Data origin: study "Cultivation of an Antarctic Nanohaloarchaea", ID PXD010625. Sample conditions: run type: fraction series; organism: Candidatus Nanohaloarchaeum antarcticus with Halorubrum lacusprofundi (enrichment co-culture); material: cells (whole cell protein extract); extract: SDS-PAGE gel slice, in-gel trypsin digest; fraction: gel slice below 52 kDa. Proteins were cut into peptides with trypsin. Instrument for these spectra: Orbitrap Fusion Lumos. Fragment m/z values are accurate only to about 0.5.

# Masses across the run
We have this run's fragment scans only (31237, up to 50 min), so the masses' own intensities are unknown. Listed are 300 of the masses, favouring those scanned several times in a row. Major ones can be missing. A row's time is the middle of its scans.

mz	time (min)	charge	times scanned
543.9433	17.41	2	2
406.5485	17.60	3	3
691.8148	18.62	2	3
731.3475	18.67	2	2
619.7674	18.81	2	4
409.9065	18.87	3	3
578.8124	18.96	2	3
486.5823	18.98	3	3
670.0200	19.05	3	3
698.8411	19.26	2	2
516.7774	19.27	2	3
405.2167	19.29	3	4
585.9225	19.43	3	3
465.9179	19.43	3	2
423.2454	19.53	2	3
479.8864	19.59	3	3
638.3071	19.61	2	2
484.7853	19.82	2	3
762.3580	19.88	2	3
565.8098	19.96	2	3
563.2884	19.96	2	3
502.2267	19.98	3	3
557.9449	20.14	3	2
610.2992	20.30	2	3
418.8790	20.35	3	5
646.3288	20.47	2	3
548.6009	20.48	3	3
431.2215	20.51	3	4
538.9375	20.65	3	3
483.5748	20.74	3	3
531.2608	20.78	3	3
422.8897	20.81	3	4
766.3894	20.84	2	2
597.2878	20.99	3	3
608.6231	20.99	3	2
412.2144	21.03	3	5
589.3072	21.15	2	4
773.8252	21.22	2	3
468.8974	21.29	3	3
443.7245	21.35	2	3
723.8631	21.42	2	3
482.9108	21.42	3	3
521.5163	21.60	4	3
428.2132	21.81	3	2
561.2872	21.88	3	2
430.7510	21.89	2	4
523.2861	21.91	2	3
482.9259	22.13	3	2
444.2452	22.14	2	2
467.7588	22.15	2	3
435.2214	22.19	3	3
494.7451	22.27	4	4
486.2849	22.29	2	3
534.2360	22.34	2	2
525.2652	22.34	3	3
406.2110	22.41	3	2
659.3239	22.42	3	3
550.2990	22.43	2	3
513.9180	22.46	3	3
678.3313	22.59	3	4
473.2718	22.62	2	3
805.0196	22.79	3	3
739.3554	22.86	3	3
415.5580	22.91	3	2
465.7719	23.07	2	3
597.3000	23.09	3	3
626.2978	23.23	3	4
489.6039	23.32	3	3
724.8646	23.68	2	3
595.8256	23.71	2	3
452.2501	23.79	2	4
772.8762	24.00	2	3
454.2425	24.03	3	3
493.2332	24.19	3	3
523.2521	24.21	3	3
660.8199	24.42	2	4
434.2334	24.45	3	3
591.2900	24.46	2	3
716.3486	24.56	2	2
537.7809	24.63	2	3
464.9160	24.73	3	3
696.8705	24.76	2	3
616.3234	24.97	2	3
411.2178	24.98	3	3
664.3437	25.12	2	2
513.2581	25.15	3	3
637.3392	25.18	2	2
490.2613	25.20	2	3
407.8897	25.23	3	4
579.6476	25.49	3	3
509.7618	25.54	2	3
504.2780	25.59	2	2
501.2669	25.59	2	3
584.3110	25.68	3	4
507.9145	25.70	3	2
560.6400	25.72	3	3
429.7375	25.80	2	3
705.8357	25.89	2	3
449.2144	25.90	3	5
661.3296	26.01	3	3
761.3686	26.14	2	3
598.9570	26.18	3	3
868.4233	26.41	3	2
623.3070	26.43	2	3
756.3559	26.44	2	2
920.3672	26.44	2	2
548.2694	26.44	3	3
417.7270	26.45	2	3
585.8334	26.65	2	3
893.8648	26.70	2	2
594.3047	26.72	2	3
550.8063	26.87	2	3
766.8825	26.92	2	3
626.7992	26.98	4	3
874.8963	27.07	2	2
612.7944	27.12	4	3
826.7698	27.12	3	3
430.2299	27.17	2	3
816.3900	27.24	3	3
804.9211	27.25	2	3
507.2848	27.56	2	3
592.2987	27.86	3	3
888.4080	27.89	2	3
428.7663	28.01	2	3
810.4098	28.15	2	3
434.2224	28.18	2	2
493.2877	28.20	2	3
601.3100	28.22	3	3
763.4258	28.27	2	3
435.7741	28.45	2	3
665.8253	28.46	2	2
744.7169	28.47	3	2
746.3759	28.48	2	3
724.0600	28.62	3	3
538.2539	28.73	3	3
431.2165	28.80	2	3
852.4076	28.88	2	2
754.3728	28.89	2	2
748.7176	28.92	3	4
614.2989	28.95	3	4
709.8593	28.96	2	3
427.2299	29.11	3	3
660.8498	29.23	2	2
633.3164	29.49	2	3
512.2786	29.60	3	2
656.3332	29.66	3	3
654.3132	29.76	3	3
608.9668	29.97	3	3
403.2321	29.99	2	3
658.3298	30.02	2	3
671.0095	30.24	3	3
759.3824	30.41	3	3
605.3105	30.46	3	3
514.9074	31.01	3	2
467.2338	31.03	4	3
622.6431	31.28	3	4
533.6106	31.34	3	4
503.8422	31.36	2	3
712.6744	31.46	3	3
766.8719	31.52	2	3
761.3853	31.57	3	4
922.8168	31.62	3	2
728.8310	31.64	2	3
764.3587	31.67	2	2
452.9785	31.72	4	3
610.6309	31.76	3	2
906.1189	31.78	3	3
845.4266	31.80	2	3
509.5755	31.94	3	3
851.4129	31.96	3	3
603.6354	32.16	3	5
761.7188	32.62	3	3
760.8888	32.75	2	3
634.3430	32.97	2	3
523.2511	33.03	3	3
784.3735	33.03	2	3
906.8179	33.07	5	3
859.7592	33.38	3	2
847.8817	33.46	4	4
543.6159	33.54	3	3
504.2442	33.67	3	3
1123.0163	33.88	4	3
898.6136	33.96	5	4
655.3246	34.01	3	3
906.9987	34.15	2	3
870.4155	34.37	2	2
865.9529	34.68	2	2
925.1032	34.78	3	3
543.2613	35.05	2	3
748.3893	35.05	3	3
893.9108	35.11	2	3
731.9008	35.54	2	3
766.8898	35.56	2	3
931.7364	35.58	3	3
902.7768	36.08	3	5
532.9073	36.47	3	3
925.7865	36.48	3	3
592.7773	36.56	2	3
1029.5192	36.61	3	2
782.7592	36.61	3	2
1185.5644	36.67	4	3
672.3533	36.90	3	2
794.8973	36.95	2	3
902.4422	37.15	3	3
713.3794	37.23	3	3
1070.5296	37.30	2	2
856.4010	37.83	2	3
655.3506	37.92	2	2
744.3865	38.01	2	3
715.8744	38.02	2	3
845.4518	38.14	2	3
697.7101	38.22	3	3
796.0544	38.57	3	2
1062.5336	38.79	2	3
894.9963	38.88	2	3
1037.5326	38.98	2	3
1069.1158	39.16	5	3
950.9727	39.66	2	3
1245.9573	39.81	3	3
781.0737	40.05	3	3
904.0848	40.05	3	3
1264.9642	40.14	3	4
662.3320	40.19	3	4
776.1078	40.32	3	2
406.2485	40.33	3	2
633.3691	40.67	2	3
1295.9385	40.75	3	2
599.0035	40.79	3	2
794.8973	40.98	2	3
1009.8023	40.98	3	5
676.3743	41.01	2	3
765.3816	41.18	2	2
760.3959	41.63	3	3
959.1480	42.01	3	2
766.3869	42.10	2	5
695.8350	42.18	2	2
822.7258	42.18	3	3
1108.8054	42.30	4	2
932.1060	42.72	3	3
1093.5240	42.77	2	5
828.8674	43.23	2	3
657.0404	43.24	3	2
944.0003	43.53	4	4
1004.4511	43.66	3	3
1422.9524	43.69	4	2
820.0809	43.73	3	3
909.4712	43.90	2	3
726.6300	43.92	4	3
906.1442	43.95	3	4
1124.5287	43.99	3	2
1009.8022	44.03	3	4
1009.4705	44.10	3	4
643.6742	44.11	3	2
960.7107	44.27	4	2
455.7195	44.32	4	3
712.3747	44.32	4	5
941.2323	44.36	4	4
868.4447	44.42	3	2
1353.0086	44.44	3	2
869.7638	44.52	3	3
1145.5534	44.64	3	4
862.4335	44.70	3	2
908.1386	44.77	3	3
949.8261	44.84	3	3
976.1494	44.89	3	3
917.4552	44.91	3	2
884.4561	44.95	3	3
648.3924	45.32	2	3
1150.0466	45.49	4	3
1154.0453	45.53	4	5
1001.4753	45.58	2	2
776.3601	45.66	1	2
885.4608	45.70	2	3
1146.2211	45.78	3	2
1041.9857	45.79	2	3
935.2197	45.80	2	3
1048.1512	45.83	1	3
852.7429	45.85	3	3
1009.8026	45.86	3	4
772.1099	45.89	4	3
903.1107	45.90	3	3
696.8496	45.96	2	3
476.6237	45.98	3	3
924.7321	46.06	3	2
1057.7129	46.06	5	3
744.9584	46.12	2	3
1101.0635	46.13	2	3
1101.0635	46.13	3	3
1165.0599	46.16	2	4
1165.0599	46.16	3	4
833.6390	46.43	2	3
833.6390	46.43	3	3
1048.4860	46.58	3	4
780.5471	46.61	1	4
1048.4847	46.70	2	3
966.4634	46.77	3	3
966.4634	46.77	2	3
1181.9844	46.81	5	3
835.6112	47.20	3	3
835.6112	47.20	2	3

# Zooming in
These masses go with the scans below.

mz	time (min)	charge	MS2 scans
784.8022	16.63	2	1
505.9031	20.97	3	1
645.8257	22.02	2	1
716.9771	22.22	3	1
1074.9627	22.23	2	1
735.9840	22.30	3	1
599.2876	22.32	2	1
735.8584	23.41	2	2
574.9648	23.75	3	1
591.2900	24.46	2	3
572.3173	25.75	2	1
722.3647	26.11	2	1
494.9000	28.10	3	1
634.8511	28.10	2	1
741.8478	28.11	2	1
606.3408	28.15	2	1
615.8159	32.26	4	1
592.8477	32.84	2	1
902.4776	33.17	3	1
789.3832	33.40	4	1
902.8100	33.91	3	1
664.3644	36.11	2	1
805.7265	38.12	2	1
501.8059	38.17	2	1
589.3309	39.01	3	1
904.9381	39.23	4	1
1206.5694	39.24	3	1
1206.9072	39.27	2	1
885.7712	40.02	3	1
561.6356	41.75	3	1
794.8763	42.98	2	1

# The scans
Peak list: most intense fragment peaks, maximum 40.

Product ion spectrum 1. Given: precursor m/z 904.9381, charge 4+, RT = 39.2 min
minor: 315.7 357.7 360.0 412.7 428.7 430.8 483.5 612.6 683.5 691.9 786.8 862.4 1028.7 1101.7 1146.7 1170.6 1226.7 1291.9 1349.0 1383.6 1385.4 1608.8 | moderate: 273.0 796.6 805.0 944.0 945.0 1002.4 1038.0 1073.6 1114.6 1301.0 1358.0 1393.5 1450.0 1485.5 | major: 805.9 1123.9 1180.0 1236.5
Identified fragments:
y_20²⁺: 1180.0
y_21²⁺: 1236.5
y_24²⁺: 1393.5
y_23²⁺: 1358.0
y_13²⁺: 805.0
y_15²⁺: 944.0
y_22²⁺: 1301.0
y_25²⁺: 1450.0
y_26²⁺: 1485.5
y_13: 1608.8
y_20-H2O²⁺: 1170.6
y_10: 1226.7
b_12: 1146.7
y_14²⁺: 862.4
y_20³⁺: 786.8
Sequence: STTSAAEALANELITAADYDPERSYSISQKEER
Estimated confidence: 90%

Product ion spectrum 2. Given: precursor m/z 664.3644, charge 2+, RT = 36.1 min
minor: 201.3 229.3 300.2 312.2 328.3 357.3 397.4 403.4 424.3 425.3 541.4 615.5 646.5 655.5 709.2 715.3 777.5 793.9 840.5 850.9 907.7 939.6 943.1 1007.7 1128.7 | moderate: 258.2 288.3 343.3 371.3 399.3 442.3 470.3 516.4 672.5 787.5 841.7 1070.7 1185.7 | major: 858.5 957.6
Identified fragments:
y_8: 858.5
y_9: 957.6
y_6: 672.5
y_7: 787.5
b_3: 258.2
b_4: 371.3
y_2: 288.3
a_4: 343.3
y_10: 1070.7
y_11: 1185.7
a_5: 442.3
b_5: 470.3
y_4: 516.4
y_5: 615.5
y_3: 403.4
b_10-H2O: 907.7
y_8-H2O: 840.5
b_6: 541.4
y_6-NH3: 655.5
y_9-H2O: 939.6
Sequence: AADLVADGVLDLR
Estimated confidence: 99%

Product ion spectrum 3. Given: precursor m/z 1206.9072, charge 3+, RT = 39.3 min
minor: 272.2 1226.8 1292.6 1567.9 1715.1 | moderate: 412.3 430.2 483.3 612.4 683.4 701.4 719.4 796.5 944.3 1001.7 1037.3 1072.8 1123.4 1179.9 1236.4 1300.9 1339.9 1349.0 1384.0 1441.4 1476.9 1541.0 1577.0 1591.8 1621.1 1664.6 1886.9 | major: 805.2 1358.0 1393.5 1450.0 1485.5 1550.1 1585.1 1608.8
Identified fragments:
y_24²⁺: 1393.5
y_25²⁺: 1450.0
y_13²⁺: 805.2
y_26²⁺: 1485.5
y_23²⁺: 1358.0
y_27²⁺: 1550.1
y_13: 1608.8
y_19²⁺: 1123.4
y_21²⁺: 1236.4
y_15²⁺: 944.3
y_20²⁺: 1179.9
y_22²⁺: 1300.9
y_29²⁺: 1621.1
y_30²⁺: 1664.6
y_18²⁺: 1072.8
y_25-H2O²⁺: 1441.4
y_23-H2O²⁺: 1349.0
y_26-H2O²⁺: 1476.9
y_28-H2O²⁺: 1577.0
y_17²⁺: 1037.3
y_13-NH3: 1591.8
y_15: 1886.9
b_5-H2O: 430.2
b_8-H2O: 701.4
b_8: 719.4
y_16²⁺: 1001.7
y_10: 1226.8
b_3-H2O: 272.2
Sequence: STTSAAEALAN(deam)ELITAADYDPERSYSISQKEER via the M+1 peak
Estimated confidence: 60%
Alternative assignments: STTSAAEALANELITAADYDPERSYSISQ(deam)KEER via the M+1 peak (30%)

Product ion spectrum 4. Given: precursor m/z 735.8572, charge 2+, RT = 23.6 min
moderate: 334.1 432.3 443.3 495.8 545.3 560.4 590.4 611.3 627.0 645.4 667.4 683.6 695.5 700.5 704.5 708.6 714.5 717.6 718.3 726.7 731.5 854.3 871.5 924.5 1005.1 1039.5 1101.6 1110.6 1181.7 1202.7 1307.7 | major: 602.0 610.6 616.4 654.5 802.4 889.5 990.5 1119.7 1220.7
Identified fragments:
y_9: 990.5
y_8: 889.5
y_11: 1220.7
y_10: 1119.7
y_7: 802.4
y_5: 616.4
y_12²⁺: 654.5
y_11-H2O²⁺: 602.0
y_6: 731.5
y_9²⁺: 495.8
b_10: 1039.5
y_12-H2O²⁺: 645.4
prec-H2O²⁺: 726.7
b_3-H2O: 334.1
y_12: 1307.7
y_11-H2O: 1202.7
y_10²⁺: 560.4
y_3: 432.3
y_4: 545.3
y_8-H2O: 871.5
y_10-H2O: 1101.6
y_6-NH3: 714.5
Sequence: YSTETSADALKER
Estimated confidence: 99%

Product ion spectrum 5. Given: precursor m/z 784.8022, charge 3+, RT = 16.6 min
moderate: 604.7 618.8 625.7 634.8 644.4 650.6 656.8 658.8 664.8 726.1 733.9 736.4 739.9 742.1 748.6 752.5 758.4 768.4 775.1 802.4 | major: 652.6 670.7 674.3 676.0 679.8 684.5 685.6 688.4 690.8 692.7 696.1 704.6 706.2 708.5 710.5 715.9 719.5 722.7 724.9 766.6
Identified fragments: no ion series assigned
Sequence: unidentified

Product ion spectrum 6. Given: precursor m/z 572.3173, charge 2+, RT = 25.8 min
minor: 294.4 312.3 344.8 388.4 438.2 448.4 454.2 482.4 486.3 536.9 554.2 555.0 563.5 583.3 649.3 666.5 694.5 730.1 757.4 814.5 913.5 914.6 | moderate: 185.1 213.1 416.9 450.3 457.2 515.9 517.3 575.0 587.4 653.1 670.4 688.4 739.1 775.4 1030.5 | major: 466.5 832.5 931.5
Identified fragments:
y_9: 931.5
y_9²⁺: 466.5
y_8: 832.5
a_2: 185.1
b_2: 213.1
y_8²⁺: 416.9
y_10²⁺: 515.9
y_7: 775.4
y_5: 587.4
y_6: 688.4
y_4: 450.3
y_6-H2O: 670.4
y_10: 1030.5
y_9-H2O²⁺: 457.2
y_9-NH3: 914.6
y_7²⁺: 388.4
prec-H2O²⁺: 563.5
y_8-H2O: 814.5
b_3: 312.3
y_6²⁺: 344.8
y_9-H2O: 913.5
y_7-H2O: 757.4
b_7: 694.5
Sequence: LVVGSTHGFAR
Estimated confidence: 99%

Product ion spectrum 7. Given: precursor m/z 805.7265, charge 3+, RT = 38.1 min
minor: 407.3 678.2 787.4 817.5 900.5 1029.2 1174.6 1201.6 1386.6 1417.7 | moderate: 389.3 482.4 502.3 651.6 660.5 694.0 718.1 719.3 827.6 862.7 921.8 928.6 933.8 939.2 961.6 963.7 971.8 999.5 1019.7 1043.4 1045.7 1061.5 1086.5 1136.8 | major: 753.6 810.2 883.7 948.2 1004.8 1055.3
Identified fragments:
y_16²⁺: 948.2
y_15²⁺: 883.7
y_17²⁺: 1004.8
y_14²⁺: 810.2
y_13²⁺: 753.6
b_12-H2O²⁺: 660.5
y_19²⁺: 1136.8
b_13-H2O²⁺ or y_12²⁺: 718.1
y_3: 389.3
b_17-H2O²⁺: 961.6
y_6: 719.3
y_8²⁺: 482.4
y_9-NH3: 1061.5
y_8: 963.7
b_5-H2O: 502.3
y_7-NH3: 817.5
b_4: 407.3
y_10-NH3: 1174.6
y_12-H2O: 1417.7
Sequence: AAYTIEFLADQ(deam)LDEDRSSTLR
Estimated confidence: 80%

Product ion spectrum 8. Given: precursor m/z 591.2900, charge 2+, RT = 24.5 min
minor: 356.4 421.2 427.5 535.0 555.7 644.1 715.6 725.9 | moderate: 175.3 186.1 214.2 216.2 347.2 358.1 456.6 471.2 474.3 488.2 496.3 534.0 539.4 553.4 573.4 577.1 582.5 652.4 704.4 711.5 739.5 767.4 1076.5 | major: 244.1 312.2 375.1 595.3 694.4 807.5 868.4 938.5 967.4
Identified fragments:
y_5: 595.3
y_6: 694.4
y_7: 807.5
y_8: 938.5
b_3: 375.1
b_2: 244.1
y_2: 312.2
b_4: 488.2
a_3: 347.2
prec-H2O²⁺: 582.5
a_2: 216.2
b_4-NH3: 471.2
b_3-NH3: 358.1
y_1: 175.3
Sequence: NEMIVPADHR
Estimated confidence: 99%

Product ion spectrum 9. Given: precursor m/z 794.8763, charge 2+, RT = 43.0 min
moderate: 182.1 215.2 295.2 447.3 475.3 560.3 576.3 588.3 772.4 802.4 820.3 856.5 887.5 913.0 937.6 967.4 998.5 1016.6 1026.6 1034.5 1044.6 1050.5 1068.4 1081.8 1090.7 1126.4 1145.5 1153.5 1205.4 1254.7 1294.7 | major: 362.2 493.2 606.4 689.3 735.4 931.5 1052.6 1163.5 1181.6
Identified fragments:
b_10: 1181.6
b_9: 1052.6
b_10-H2O: 1163.5
b_4: 493.2
b_5: 606.4
b_6: 735.4
b_3: 362.2
y_2: 295.2
b_8: 937.6
b_9-H2O: 1034.5
b_4-H2O: 475.3
b_5-H2O: 588.3
b_11: 1294.7
b_2: 215.2
y_1: 182.1
Sequence: TLFMIESDDELIY
Estimated confidence: 99%

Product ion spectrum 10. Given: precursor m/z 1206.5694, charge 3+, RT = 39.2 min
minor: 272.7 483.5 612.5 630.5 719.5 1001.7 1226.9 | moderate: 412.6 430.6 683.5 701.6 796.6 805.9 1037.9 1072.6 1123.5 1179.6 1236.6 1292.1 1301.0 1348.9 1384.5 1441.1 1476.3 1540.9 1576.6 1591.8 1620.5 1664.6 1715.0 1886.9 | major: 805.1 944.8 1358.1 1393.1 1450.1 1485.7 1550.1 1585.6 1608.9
Identified fragments:
y_25²⁺: 1450.1
y_26²⁺: 1485.7
y_28²⁺: 1585.6
y_27²⁺: 1550.1
y_23²⁺: 1358.1
y_15²⁺: 944.8
y_19²⁺ or y_9-NH3: 1123.5
y_21²⁺: 1236.6
y_22²⁺: 1301.0
y_30²⁺: 1664.6
y_25-H2O²⁺: 1441.1
y_28-H2O²⁺: 1576.6
y_13-H2O: 1591.8
y_22-H2O²⁺: 1292.1
y_17²⁺: 1037.9
b_8: 719.5
Sequence: STTSAAEALANELITAADYDPERSYSISQ(deam)KEER
Estimated confidence: 45%
Alternative assignments: STTSAAEALAN(deam)ELITAADYDPERSYSISQKEER (45%)

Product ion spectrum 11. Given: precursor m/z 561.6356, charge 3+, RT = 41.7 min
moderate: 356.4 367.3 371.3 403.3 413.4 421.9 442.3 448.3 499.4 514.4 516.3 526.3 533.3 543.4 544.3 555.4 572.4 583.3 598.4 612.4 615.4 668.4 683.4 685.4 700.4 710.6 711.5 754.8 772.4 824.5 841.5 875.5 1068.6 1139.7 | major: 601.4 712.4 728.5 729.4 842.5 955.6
Identified fragments:
y_6: 729.4
y_7: 842.5
y_5: 601.4
y_6-NH3: 712.4
y_8: 955.6
b_7: 728.5
b_5: 544.3
b_6: 615.4
y_6-H2O or b_7-NH3: 711.5
b_8: 841.5
y_4: 514.4
y_9: 1068.6
y_3: 367.3
y_7²⁺: 421.9
y_7-H2O or b_8-NH3: 824.5
b_6-NH3: 598.4
b_5-H2O: 526.3
y_10: 1139.7
b_4: 413.4
y_5-H2O: 583.3
Sequence: GVQQMALLIQSFGYK
Estimated confidence: 99%

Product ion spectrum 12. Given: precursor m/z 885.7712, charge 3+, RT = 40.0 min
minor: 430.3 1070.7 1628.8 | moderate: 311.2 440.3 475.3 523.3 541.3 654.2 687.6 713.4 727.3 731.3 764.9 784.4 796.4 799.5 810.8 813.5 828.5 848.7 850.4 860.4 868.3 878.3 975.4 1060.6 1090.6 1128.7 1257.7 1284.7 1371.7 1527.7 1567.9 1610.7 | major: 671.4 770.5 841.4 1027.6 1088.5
Identified fragments:
y_7: 671.4
y_9: 841.4
b_8: 1088.5
y_10: 1027.6
y_8: 770.5
b_6: 878.3
y_11: 1128.7
y_13: 1371.7
b_5: 731.3
b_7: 975.4
b_10: 1284.7
b_13-H2O: 1610.7
a_8: 1060.6
y_5: 475.3
y_7-NH3: 654.2
a_6: 850.4
y_12: 1257.7
b_5-H2O: 713.4
y_15²⁺: 784.4
y_15: 1567.9
b_6-H2O: 860.4
b_12: 1527.7
b_3: 430.3
b_13: 1628.8
Sequence: YEHWDFPIPVNETWAVPVASAAR
Estimated confidence: 99%

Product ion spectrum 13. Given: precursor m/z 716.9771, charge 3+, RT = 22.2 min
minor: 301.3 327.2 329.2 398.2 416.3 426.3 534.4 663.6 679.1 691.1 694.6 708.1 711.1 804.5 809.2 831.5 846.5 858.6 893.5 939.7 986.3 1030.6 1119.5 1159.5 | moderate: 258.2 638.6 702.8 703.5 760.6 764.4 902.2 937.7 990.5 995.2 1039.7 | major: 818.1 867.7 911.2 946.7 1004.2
Identified fragments:
y_17²⁺: 1004.2
y_15²⁺: 911.2
y_13²⁺: 818.1
y_16²⁺: 946.7
y_14²⁺: 867.7
y_12²⁺: 760.6
y_11²⁺: 702.8
b_3: 258.2
y_17-H2O²⁺: 995.2
y_18²⁺: 1039.7
y_8: 990.5
y_15-H2O²⁺: 902.2
y_10²⁺: 638.6
y_6: 764.4
b_4: 329.2
y_4: 534.4
y_9: 1119.5
b_11: 1159.5
b_5-H2O: 398.2
y_7: 893.5
Sequence: AADASVDDEREPETETERE
Estimated confidence: 99%

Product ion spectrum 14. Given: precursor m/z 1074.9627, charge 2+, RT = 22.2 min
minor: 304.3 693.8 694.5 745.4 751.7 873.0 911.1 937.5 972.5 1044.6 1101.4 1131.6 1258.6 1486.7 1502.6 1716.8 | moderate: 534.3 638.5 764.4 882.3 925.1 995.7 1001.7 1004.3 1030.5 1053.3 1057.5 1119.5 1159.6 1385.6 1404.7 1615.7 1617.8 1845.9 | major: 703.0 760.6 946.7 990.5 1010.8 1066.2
Same neutral mass as scan 13, in a different charge state and at about the same time. Shared peaks include scan 13's y_6, y_8, y_9, y_10²⁺, y_11²⁺, y_12²⁺, y_15²⁺ and y_16²⁺.
Identified fragments:
y_16²⁺: 946.7
y_11²⁺: 703.0
y_12²⁺: 760.6
prec-H2O²⁺: 1066.2
y_8: 990.5
y_10²⁺: 638.5
b_18²⁺: 1001.7
b_13: 1385.6
b_11: 1159.6
b_15: 1615.7
y_6: 764.4
b_17: 1845.9
y_9: 1119.5
y_4: 534.3
y_13-NH3: 1617.8
b_10: 1030.5
y_11: 1404.7
b_8: 745.4
a_11: 1131.6
y_8-H2O: 972.5
y_15²⁺: 911.1
y_2: 304.3
y_10-NH3: 1258.6
y_12-NH3: 1502.6
y_16-H2O²⁺: 937.5
b_14: 1486.7
Sequence: AADASVDDEREPETETERE
Estimated confidence: 99%

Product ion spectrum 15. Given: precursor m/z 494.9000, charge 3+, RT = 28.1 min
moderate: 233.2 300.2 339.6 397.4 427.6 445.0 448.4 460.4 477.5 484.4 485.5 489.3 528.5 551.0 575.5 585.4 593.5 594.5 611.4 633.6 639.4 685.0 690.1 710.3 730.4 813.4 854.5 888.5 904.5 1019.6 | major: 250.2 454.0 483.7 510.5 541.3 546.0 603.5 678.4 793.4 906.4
Identified fragments:
y_11²⁺: 603.5
y_8²⁺: 454.0
y_10²⁺: 546.0
y_8: 906.4
y_9²⁺: 510.5
y_7: 793.4
a_2: 250.2
y_6: 678.4
y_5: 541.3
y_4: 484.4
y_12²⁺: 685.0
y_7²⁺: 397.4
y_9: 1019.6
y_6²⁺: 339.6
prec-H2O³⁺: 489.3
Sequence: NYDAILDHGYSSK
Estimated confidence: 99%

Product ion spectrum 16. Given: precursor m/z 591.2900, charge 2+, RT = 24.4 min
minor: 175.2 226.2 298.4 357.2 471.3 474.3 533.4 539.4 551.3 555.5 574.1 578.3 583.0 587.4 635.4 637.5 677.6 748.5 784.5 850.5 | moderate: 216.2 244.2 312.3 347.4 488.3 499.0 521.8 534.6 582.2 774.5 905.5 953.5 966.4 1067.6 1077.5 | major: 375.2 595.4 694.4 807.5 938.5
The same precursor as scan 8 and at about the same time. The peaks in common include scan 8's b_3, b_4, y_1, y_2, y_5, y_6, y_7 and y_8.
Identified fragments:
y_5: 595.4
y_6: 694.4
y_7: 807.5
y_8: 938.5
b_3: 375.2
y_2: 312.3
b_2: 244.2
b_4: 488.3
a_2: 216.2
y_9: 1067.6
b_5: 587.4
y_5-NH3: 578.3
b_3-H2O: 357.2
y_5²⁺: 298.4
b_2-H2O: 226.2
b_4-NH3: 471.3
y_1: 175.2
Sequence: NEMIVPADHR
Estimated confidence: 99%

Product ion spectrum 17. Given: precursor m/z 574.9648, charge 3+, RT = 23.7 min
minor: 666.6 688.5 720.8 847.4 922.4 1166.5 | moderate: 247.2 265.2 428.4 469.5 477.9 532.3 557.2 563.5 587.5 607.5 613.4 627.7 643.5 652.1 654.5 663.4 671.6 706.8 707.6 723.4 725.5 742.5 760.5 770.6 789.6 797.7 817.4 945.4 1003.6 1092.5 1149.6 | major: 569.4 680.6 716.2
Identified fragments:
y_13²⁺: 716.2
prec-H2O³⁺: 569.4
y_12²⁺: 680.6
y_13³⁺: 477.9
y_14²⁺: 797.7
a_2: 265.2
y_12-H2O²⁺: 671.6
y_4: 428.4
b_8-H2O: 945.4
y_11²⁺: 652.1
y_6: 613.4
y_7: 760.5
y_10²⁺: 587.5
b_7-H2O: 817.4
b_10-H2O: 1149.6
b_9-H2O: 1092.5
Sequence: EYAGEREQFGKPIAK
Estimated confidence: 99%

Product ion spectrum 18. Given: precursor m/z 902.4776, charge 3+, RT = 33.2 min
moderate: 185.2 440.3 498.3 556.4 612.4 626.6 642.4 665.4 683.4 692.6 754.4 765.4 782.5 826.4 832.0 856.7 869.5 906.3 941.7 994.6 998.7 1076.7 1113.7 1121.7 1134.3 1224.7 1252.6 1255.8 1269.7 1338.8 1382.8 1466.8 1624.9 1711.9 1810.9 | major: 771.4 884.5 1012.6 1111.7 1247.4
Identified fragments:
y_10: 1111.7
y_9: 1012.6
y_7: 771.4
y_8: 884.5
y_24²⁺: 1247.4
y_16: 1711.9
a_7: 683.4
y_16²⁺: 856.7
y_12: 1338.8
y_6: 642.4
y_11: 1224.7
y_18²⁺: 941.7
b_10: 994.6
y_24³⁺: 832.0
y_15: 1624.9
y_17²⁺: 906.3
y_4: 440.3
a_2: 185.2
b_12-NH3: 1121.7
y_17: 1810.9
y_7-NH3: 754.4
y_13: 1466.8
y_10²⁺: 556.4
y_22²⁺: 1134.3
Sequence: LVPENGTLAVSGTQNIVQIETTHAGR
Estimated confidence: 99%

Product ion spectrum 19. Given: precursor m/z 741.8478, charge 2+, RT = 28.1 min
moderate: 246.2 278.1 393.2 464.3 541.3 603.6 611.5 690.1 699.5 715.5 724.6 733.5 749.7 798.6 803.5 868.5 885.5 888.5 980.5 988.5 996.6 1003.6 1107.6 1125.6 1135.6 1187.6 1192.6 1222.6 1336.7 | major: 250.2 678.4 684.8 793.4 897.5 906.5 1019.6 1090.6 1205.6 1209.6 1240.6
The same neutral mass as scan 15, at another charge and at about the same time. Recurring here: that scan's y_5, y_6, y_7, y_8, y_9, y_11²⁺ and y_12²⁺.
Identified fragments:
y_11: 1205.6
y_8: 906.5
y_10: 1090.6
y_9: 1019.6
y_6: 678.4
y_7: 793.4
a_2: 250.2
y_12²⁺: 684.8
b_4: 464.3
b_2: 278.1
b_3: 393.2
y_5: 541.3
y_11²⁺: 603.6
y_8-H2O: 888.5
b_12: 1336.7
y_11-H2O: 1187.6
Sequence: NYDAILDHGYSSK
Estimated confidence: 99%

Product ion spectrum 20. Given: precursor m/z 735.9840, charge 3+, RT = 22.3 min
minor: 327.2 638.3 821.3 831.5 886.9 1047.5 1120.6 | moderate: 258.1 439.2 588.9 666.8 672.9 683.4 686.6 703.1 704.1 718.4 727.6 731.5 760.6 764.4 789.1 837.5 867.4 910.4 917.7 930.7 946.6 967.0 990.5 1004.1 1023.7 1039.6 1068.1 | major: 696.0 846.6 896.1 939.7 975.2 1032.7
Identified fragments:
y_15²⁺: 939.7
y_17²⁺: 1032.7
y_13²⁺: 846.6
y_14²⁺: 896.1
y_16²⁺: 975.2
y_11²⁺: 731.5
y_12²⁺: 789.1
y_18²⁺: 1068.1
b_3: 258.1
y_17-H2O²⁺: 1023.7
y_10²⁺: 666.8
y_9²⁺: 588.9
y_14-H2O²⁺: 886.9
y_6: 821.3
y_8: 1047.5
Sequence: AADASVDDEREPETE(cam)TERE
Estimated confidence: 15%
Alternative assignments: AADASVDDEREPETETERE(cam) (15%); AADASVDDEREPETETE(cam)RE (15%); AADASVDDEREPE(cam)TETERE (10%)
The doubt is over which residue is modified.

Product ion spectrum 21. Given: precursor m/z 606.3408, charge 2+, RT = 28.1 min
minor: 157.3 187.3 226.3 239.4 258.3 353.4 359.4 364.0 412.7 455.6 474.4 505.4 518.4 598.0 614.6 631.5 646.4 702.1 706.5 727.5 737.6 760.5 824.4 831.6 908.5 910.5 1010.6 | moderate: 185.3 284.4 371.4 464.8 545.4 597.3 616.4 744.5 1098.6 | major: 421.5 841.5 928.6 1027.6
Identified fragments:
y_8: 841.5
y_9: 928.6
y_8²⁺: 421.5
y_10: 1027.6
y_9²⁺: 464.8
y_6: 616.4
b_2: 185.3
y_11: 1098.6
y_7: 744.5
y_5: 545.4
b_3: 284.4
b_4: 371.4
y_3: 359.4
y_7-NH3: 727.5
y_4: 474.4
y_9-H2O: 910.5
y_8-NH3: 824.4
b_4-H2O: 353.4
y_10-H2O²⁺: 505.4
y_10-NH3: 1010.6
Sequence: IAVSPQAADIAR
Estimated confidence: 99%

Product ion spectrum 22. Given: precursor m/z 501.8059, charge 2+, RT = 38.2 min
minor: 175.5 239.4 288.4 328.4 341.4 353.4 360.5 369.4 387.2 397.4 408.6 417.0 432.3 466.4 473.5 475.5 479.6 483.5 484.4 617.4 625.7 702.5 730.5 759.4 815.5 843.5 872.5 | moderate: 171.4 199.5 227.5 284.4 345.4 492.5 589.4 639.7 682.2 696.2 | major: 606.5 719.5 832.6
Identified fragments:
y_7: 832.6
y_6: 719.5
y_5: 606.5
y_4: 492.5
b_3: 284.4
b_2: 171.4
y_3: 345.4
y_5-NH3: 589.4
y_6-NH3: 702.5
y_7²⁺: 417.0
y_1: 175.5
y_4-NH3: 475.5
Sequence: GILLNFGLR
Estimated confidence: 99%

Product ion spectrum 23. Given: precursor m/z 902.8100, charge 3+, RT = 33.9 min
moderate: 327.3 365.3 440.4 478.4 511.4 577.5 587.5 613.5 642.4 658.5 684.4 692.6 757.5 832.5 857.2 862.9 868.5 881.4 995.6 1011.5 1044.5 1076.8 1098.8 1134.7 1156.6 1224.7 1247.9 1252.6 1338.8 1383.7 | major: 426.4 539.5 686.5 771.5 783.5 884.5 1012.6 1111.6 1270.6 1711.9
Compared with scan 18, this peptide measures about 1.00 Da heavier. Recurring here: that scan's y_7, y_8, y_9, y_10, y_11, y_12, y_16 and y_22²⁺.
Identified fragments:
y_10: 1111.6
y_9: 1012.6
y_8: 884.5
y_7: 771.5
y_16: 1711.9
y_24²⁺: 1247.9
b_10: 995.6
y_6: 642.4
y_4: 440.4
y_12: 1338.8
a_7: 684.4
y_11: 1224.7
y_24³⁺: 832.5
y_22²⁺: 1134.7
a_9: 868.5
Sequence: LVPEN(deam)GTLAVSGTQNIVQIETTHAGR
Estimated confidence: 75%
Alternative assignments: LVPENGTLAVSGTQNIVQIETTHAGR via the M+1 peak (5%)
The extra dalton could be deamidation or an isotope peak.

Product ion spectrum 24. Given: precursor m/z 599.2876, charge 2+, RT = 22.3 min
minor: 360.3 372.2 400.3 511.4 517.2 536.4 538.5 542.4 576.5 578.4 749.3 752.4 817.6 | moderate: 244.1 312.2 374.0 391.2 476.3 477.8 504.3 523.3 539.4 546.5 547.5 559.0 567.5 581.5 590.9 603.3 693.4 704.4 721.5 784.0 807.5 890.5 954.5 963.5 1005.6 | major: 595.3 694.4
Compared with scan 8, the neutral mass is about 16.00 Da heavier. The peaks in common include scan 8's b_2, y_2, y_5, y_6 and y_7. Moved by the same mass: scan 8's b_3 to 391.2, b_4 to 504.3, y_8 to 954.5.
Identified fragments:
y_5: 595.3
y_6: 694.4
y_7: 807.5
b_3: 391.2
y_2: 312.2
b_4: 504.3
y_8: 954.5
b_5: 603.3
b_2: 244.1
a_4: 476.3
y_8²⁺: 477.8
b_9-H2O: 1005.6
b_3-NH3: 374.0
y_5-NH3: 578.4
y_9²⁺: 542.4
Sequence: NEM(ox)IVPADHR
Estimated confidence: 99%

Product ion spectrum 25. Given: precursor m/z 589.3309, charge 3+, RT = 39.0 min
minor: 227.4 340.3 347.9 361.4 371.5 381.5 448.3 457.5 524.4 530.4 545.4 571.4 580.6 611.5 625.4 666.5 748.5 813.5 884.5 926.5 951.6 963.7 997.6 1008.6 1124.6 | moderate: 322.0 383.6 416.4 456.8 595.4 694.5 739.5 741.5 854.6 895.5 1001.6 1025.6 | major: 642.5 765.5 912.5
Identified fragments:
y_5: 642.5
b_8: 912.5
b_7 or y_13²⁺: 765.5
b_9: 1025.6
y_6: 741.5
y_5²⁺: 322.0
b_6: 694.5
y_8: 1001.6
y_7: 854.6
b_5: 595.4
b_8-NH3: 895.5
y_3: 416.4
b_8²⁺: 456.8
y_4: 545.4
y_5-NH3: 625.4
b_10: 1124.6
a_6: 666.5
b_11²⁺: 611.5
a_3: 340.3
b_9-NH3: 1008.6
b_7-NH3: 748.5
b_6²⁺: 347.9
Sequence: VHMLNVAFLVPELQR
Estimated confidence: 99%

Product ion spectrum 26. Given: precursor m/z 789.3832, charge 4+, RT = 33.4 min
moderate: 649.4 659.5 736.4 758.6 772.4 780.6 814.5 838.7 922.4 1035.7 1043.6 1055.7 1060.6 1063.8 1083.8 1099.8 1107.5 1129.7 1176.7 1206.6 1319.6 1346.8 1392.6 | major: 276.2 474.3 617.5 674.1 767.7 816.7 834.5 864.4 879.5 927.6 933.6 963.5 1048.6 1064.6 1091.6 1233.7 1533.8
Identified fragments: no ion series assigned
Sequence: unassigned

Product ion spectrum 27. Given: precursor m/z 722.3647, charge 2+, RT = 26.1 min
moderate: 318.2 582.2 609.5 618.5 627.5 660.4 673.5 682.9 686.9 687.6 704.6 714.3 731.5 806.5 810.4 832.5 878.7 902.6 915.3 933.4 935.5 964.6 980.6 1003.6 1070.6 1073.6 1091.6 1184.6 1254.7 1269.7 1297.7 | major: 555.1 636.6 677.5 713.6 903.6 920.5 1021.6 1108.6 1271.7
Identified fragments:
y_10: 1108.6
y_11²⁺: 636.6
y_9: 1021.6
y_8: 920.5
y_11: 1271.7
prec-H2O²⁺: 713.6
y_6: 677.5
y_8-NH3: 903.6
y_10²⁺: 555.1
b_12: 1297.7
y_7: 806.5
y_10-NH3: 1091.6
y_12²⁺: 686.9
y_11-H2O²⁺: 627.5
y_6-NH3: 660.4
b_3-H2O: 318.2
y_9-H2O: 1003.6
b_11: 1184.6
a_12: 1269.7
b_9: 1070.6
y_8-H2O: 902.6
y_11-NH3: 1254.7
Sequence: ATYSTNEFRGGLK
Estimated confidence: 99%

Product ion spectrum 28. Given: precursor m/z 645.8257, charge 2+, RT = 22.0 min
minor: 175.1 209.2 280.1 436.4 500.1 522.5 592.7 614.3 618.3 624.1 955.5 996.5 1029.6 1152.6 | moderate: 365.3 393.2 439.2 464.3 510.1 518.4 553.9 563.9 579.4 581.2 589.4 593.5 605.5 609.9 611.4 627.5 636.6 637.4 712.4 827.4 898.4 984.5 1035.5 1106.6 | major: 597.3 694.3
Identified fragments:
y_5: 597.3
b_7: 694.3
y_8: 898.4
y_9²⁺: 518.4
y_10²⁺: 553.9
prec-H2O²⁺: 636.6
y_7: 827.4
y_11²⁺: 589.4
b_4: 393.2
a_4: 365.3
y_6: 712.4
b_5: 464.3
y_10: 1106.6
y_9: 1035.5
y_1: 175.1
a_5: 436.4
Sequence: IAAHADDPPVER
Estimated confidence: 99%

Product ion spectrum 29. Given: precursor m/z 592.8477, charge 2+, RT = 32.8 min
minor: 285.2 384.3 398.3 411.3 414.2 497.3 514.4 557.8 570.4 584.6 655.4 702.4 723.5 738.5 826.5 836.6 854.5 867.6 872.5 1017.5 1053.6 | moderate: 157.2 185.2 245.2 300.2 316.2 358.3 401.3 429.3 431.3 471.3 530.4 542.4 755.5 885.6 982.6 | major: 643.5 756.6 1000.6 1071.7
Identified fragments:
y_9: 1000.6
y_10: 1071.7
y_6: 643.5
y_7: 756.6
y_8: 885.6
y_5: 530.4
b_4: 429.3
y_4: 431.3
b_2: 185.2
a_2: 157.2
b_3: 300.2
b_5: 542.4
a_4: 401.3
y_9-H2O: 982.6
a_5: 514.4
y_10-H2O: 1053.6
y_8-H2O: 867.6
b_4-H2O: 411.3
b_6: 655.4
y_4-NH3: 414.2
Sequence: IADEILVNAVK
Estimated confidence: 99%

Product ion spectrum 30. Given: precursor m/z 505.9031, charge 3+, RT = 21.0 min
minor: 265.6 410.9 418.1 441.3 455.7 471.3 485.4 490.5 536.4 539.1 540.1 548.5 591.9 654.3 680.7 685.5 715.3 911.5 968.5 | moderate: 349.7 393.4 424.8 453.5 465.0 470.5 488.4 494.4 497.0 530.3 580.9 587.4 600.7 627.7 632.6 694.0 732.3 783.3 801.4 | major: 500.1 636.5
Identified fragments:
prec-H2O³⁺: 500.1
y_11²⁺: 636.5
y_12²⁺: 694.0
y_5: 587.4
y_3: 393.4
b_7-H2O: 783.3
y_11³⁺: 424.8
y_4: 530.3
b_7: 801.4
b_8-H2O: 911.5
y_9²⁺: 536.4
b_9-H2O: 968.5
y_6: 715.3
Sequence: EDAERAEQGHFAR
Estimated confidence: 99%

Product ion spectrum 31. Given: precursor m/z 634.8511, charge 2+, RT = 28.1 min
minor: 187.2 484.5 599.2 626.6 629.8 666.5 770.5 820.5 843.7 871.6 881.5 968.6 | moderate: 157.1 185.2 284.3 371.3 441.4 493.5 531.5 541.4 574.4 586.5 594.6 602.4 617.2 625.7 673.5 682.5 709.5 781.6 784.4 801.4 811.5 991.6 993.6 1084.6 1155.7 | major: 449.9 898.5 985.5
Compared with scan 21, this peptide measures about 57.02 Da heavier. Shared peaks include scan 21's b_2, b_3 and b_4. Shifted by that mass: that scan's y_4 to 531.5, y_5 to 602.4, y_6 to 673.5, y_7 to 801.4, y_8 to 898.5.
Identified fragments:
y_8: 898.5
y_9: 985.5
y_8²⁺: 449.9
y_10: 1084.6
y_6: 673.5
b_2: 185.2
y_7: 801.4
y_9²⁺: 493.5
y_5: 602.4
prec-H2O²⁺: 625.7
y_11: 1155.7
b_3: 284.3
b_4: 371.3
y_7-NH3: 784.4
y_4: 531.5
y_9-NH3: 968.6
y_8-NH3: 881.5
Sequence: IAVSPQAAD(cam)IAR
Estimated confidence: 70%

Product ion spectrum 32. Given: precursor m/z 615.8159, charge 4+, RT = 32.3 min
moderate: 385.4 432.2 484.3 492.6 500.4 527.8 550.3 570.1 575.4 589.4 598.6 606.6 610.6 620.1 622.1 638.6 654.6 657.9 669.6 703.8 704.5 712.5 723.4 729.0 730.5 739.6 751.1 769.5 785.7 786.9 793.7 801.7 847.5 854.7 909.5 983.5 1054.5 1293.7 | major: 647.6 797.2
Identified fragments:
y_11²⁺: 647.6
y_14²⁺: 797.2
b_7: 769.5
b_4: 500.4
b_10: 1054.5
y_6: 723.4
y_17³⁺: 622.1
b_9: 983.5
y_11³⁺: 432.2
y_11: 1293.7
y_13²⁺: 739.6
y_18³⁺: 654.6
y_13-H2O²⁺: 730.5
b_6: 712.5
y_12²⁺: 703.8
b_10²⁺: 527.8
y_7: 909.5
b_7²⁺: 385.4
b_11-H2O²⁺: 575.4
Sequence: RFPVPDGVDALPGETWPKDAHR
Estimated confidence: 99%

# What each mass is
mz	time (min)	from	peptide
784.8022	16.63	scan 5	no label
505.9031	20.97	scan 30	EDAERAEQGHFAR
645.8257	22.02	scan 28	IAAHADDPPVER
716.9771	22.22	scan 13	AADASVDDEREPETETERE
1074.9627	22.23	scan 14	AADASVDDEREPETETERE
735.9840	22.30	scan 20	AADASVDDEREPETE(cam)TERE (only a guess)
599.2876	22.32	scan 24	NEM(ox)IVPADHR
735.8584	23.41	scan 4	YSTETSADALKER
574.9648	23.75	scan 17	EYAGEREQFGKPIAK
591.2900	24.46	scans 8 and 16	NEMIVPADHR
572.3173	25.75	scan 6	LVVGSTHGFAR
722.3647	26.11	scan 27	ATYSTNEFRGGLK
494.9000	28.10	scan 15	NYDAILDHGYSSK
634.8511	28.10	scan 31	IAVSPQAAD(cam)IAR (uncertain)
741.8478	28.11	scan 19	NYDAILDHGYSSK
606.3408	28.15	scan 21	IAVSPQAADIAR
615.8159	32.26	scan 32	RFPVPDGVDALPGETWPKDAHR
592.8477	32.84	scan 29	IADEILVNAVK
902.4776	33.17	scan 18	LVPENGTLAVSGTQNIVQIETTHAGR
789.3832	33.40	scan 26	no label
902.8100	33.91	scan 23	LVPEN(deam)GTLAVSGTQNIVQIETTHAGR (uncertain)
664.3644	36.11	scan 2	AADLVADGVLDLR
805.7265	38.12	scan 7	AAYTIEFLADQ(deam)LDEDRSSTLR (uncertain)
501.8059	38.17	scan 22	GILLNFGLR
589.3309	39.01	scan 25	VHMLNVAFLVPELQR
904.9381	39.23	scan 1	STTSAAEALANELITAADYDPERSYSISQKEER
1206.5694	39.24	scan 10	STTSAAEALANELITAADYDPERSYSISQ(deam)KEER (uncertain)
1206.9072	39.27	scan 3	STTSAAEALAN(deam)ELITAADYDPERSYSISQKEER via the M+1 peak (uncertain)
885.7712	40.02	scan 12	YEHWDFPIPVNETWAVPVASAAR
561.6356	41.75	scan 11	GVQQMALLIQSFGYK
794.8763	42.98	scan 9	TLFMIESDDELIY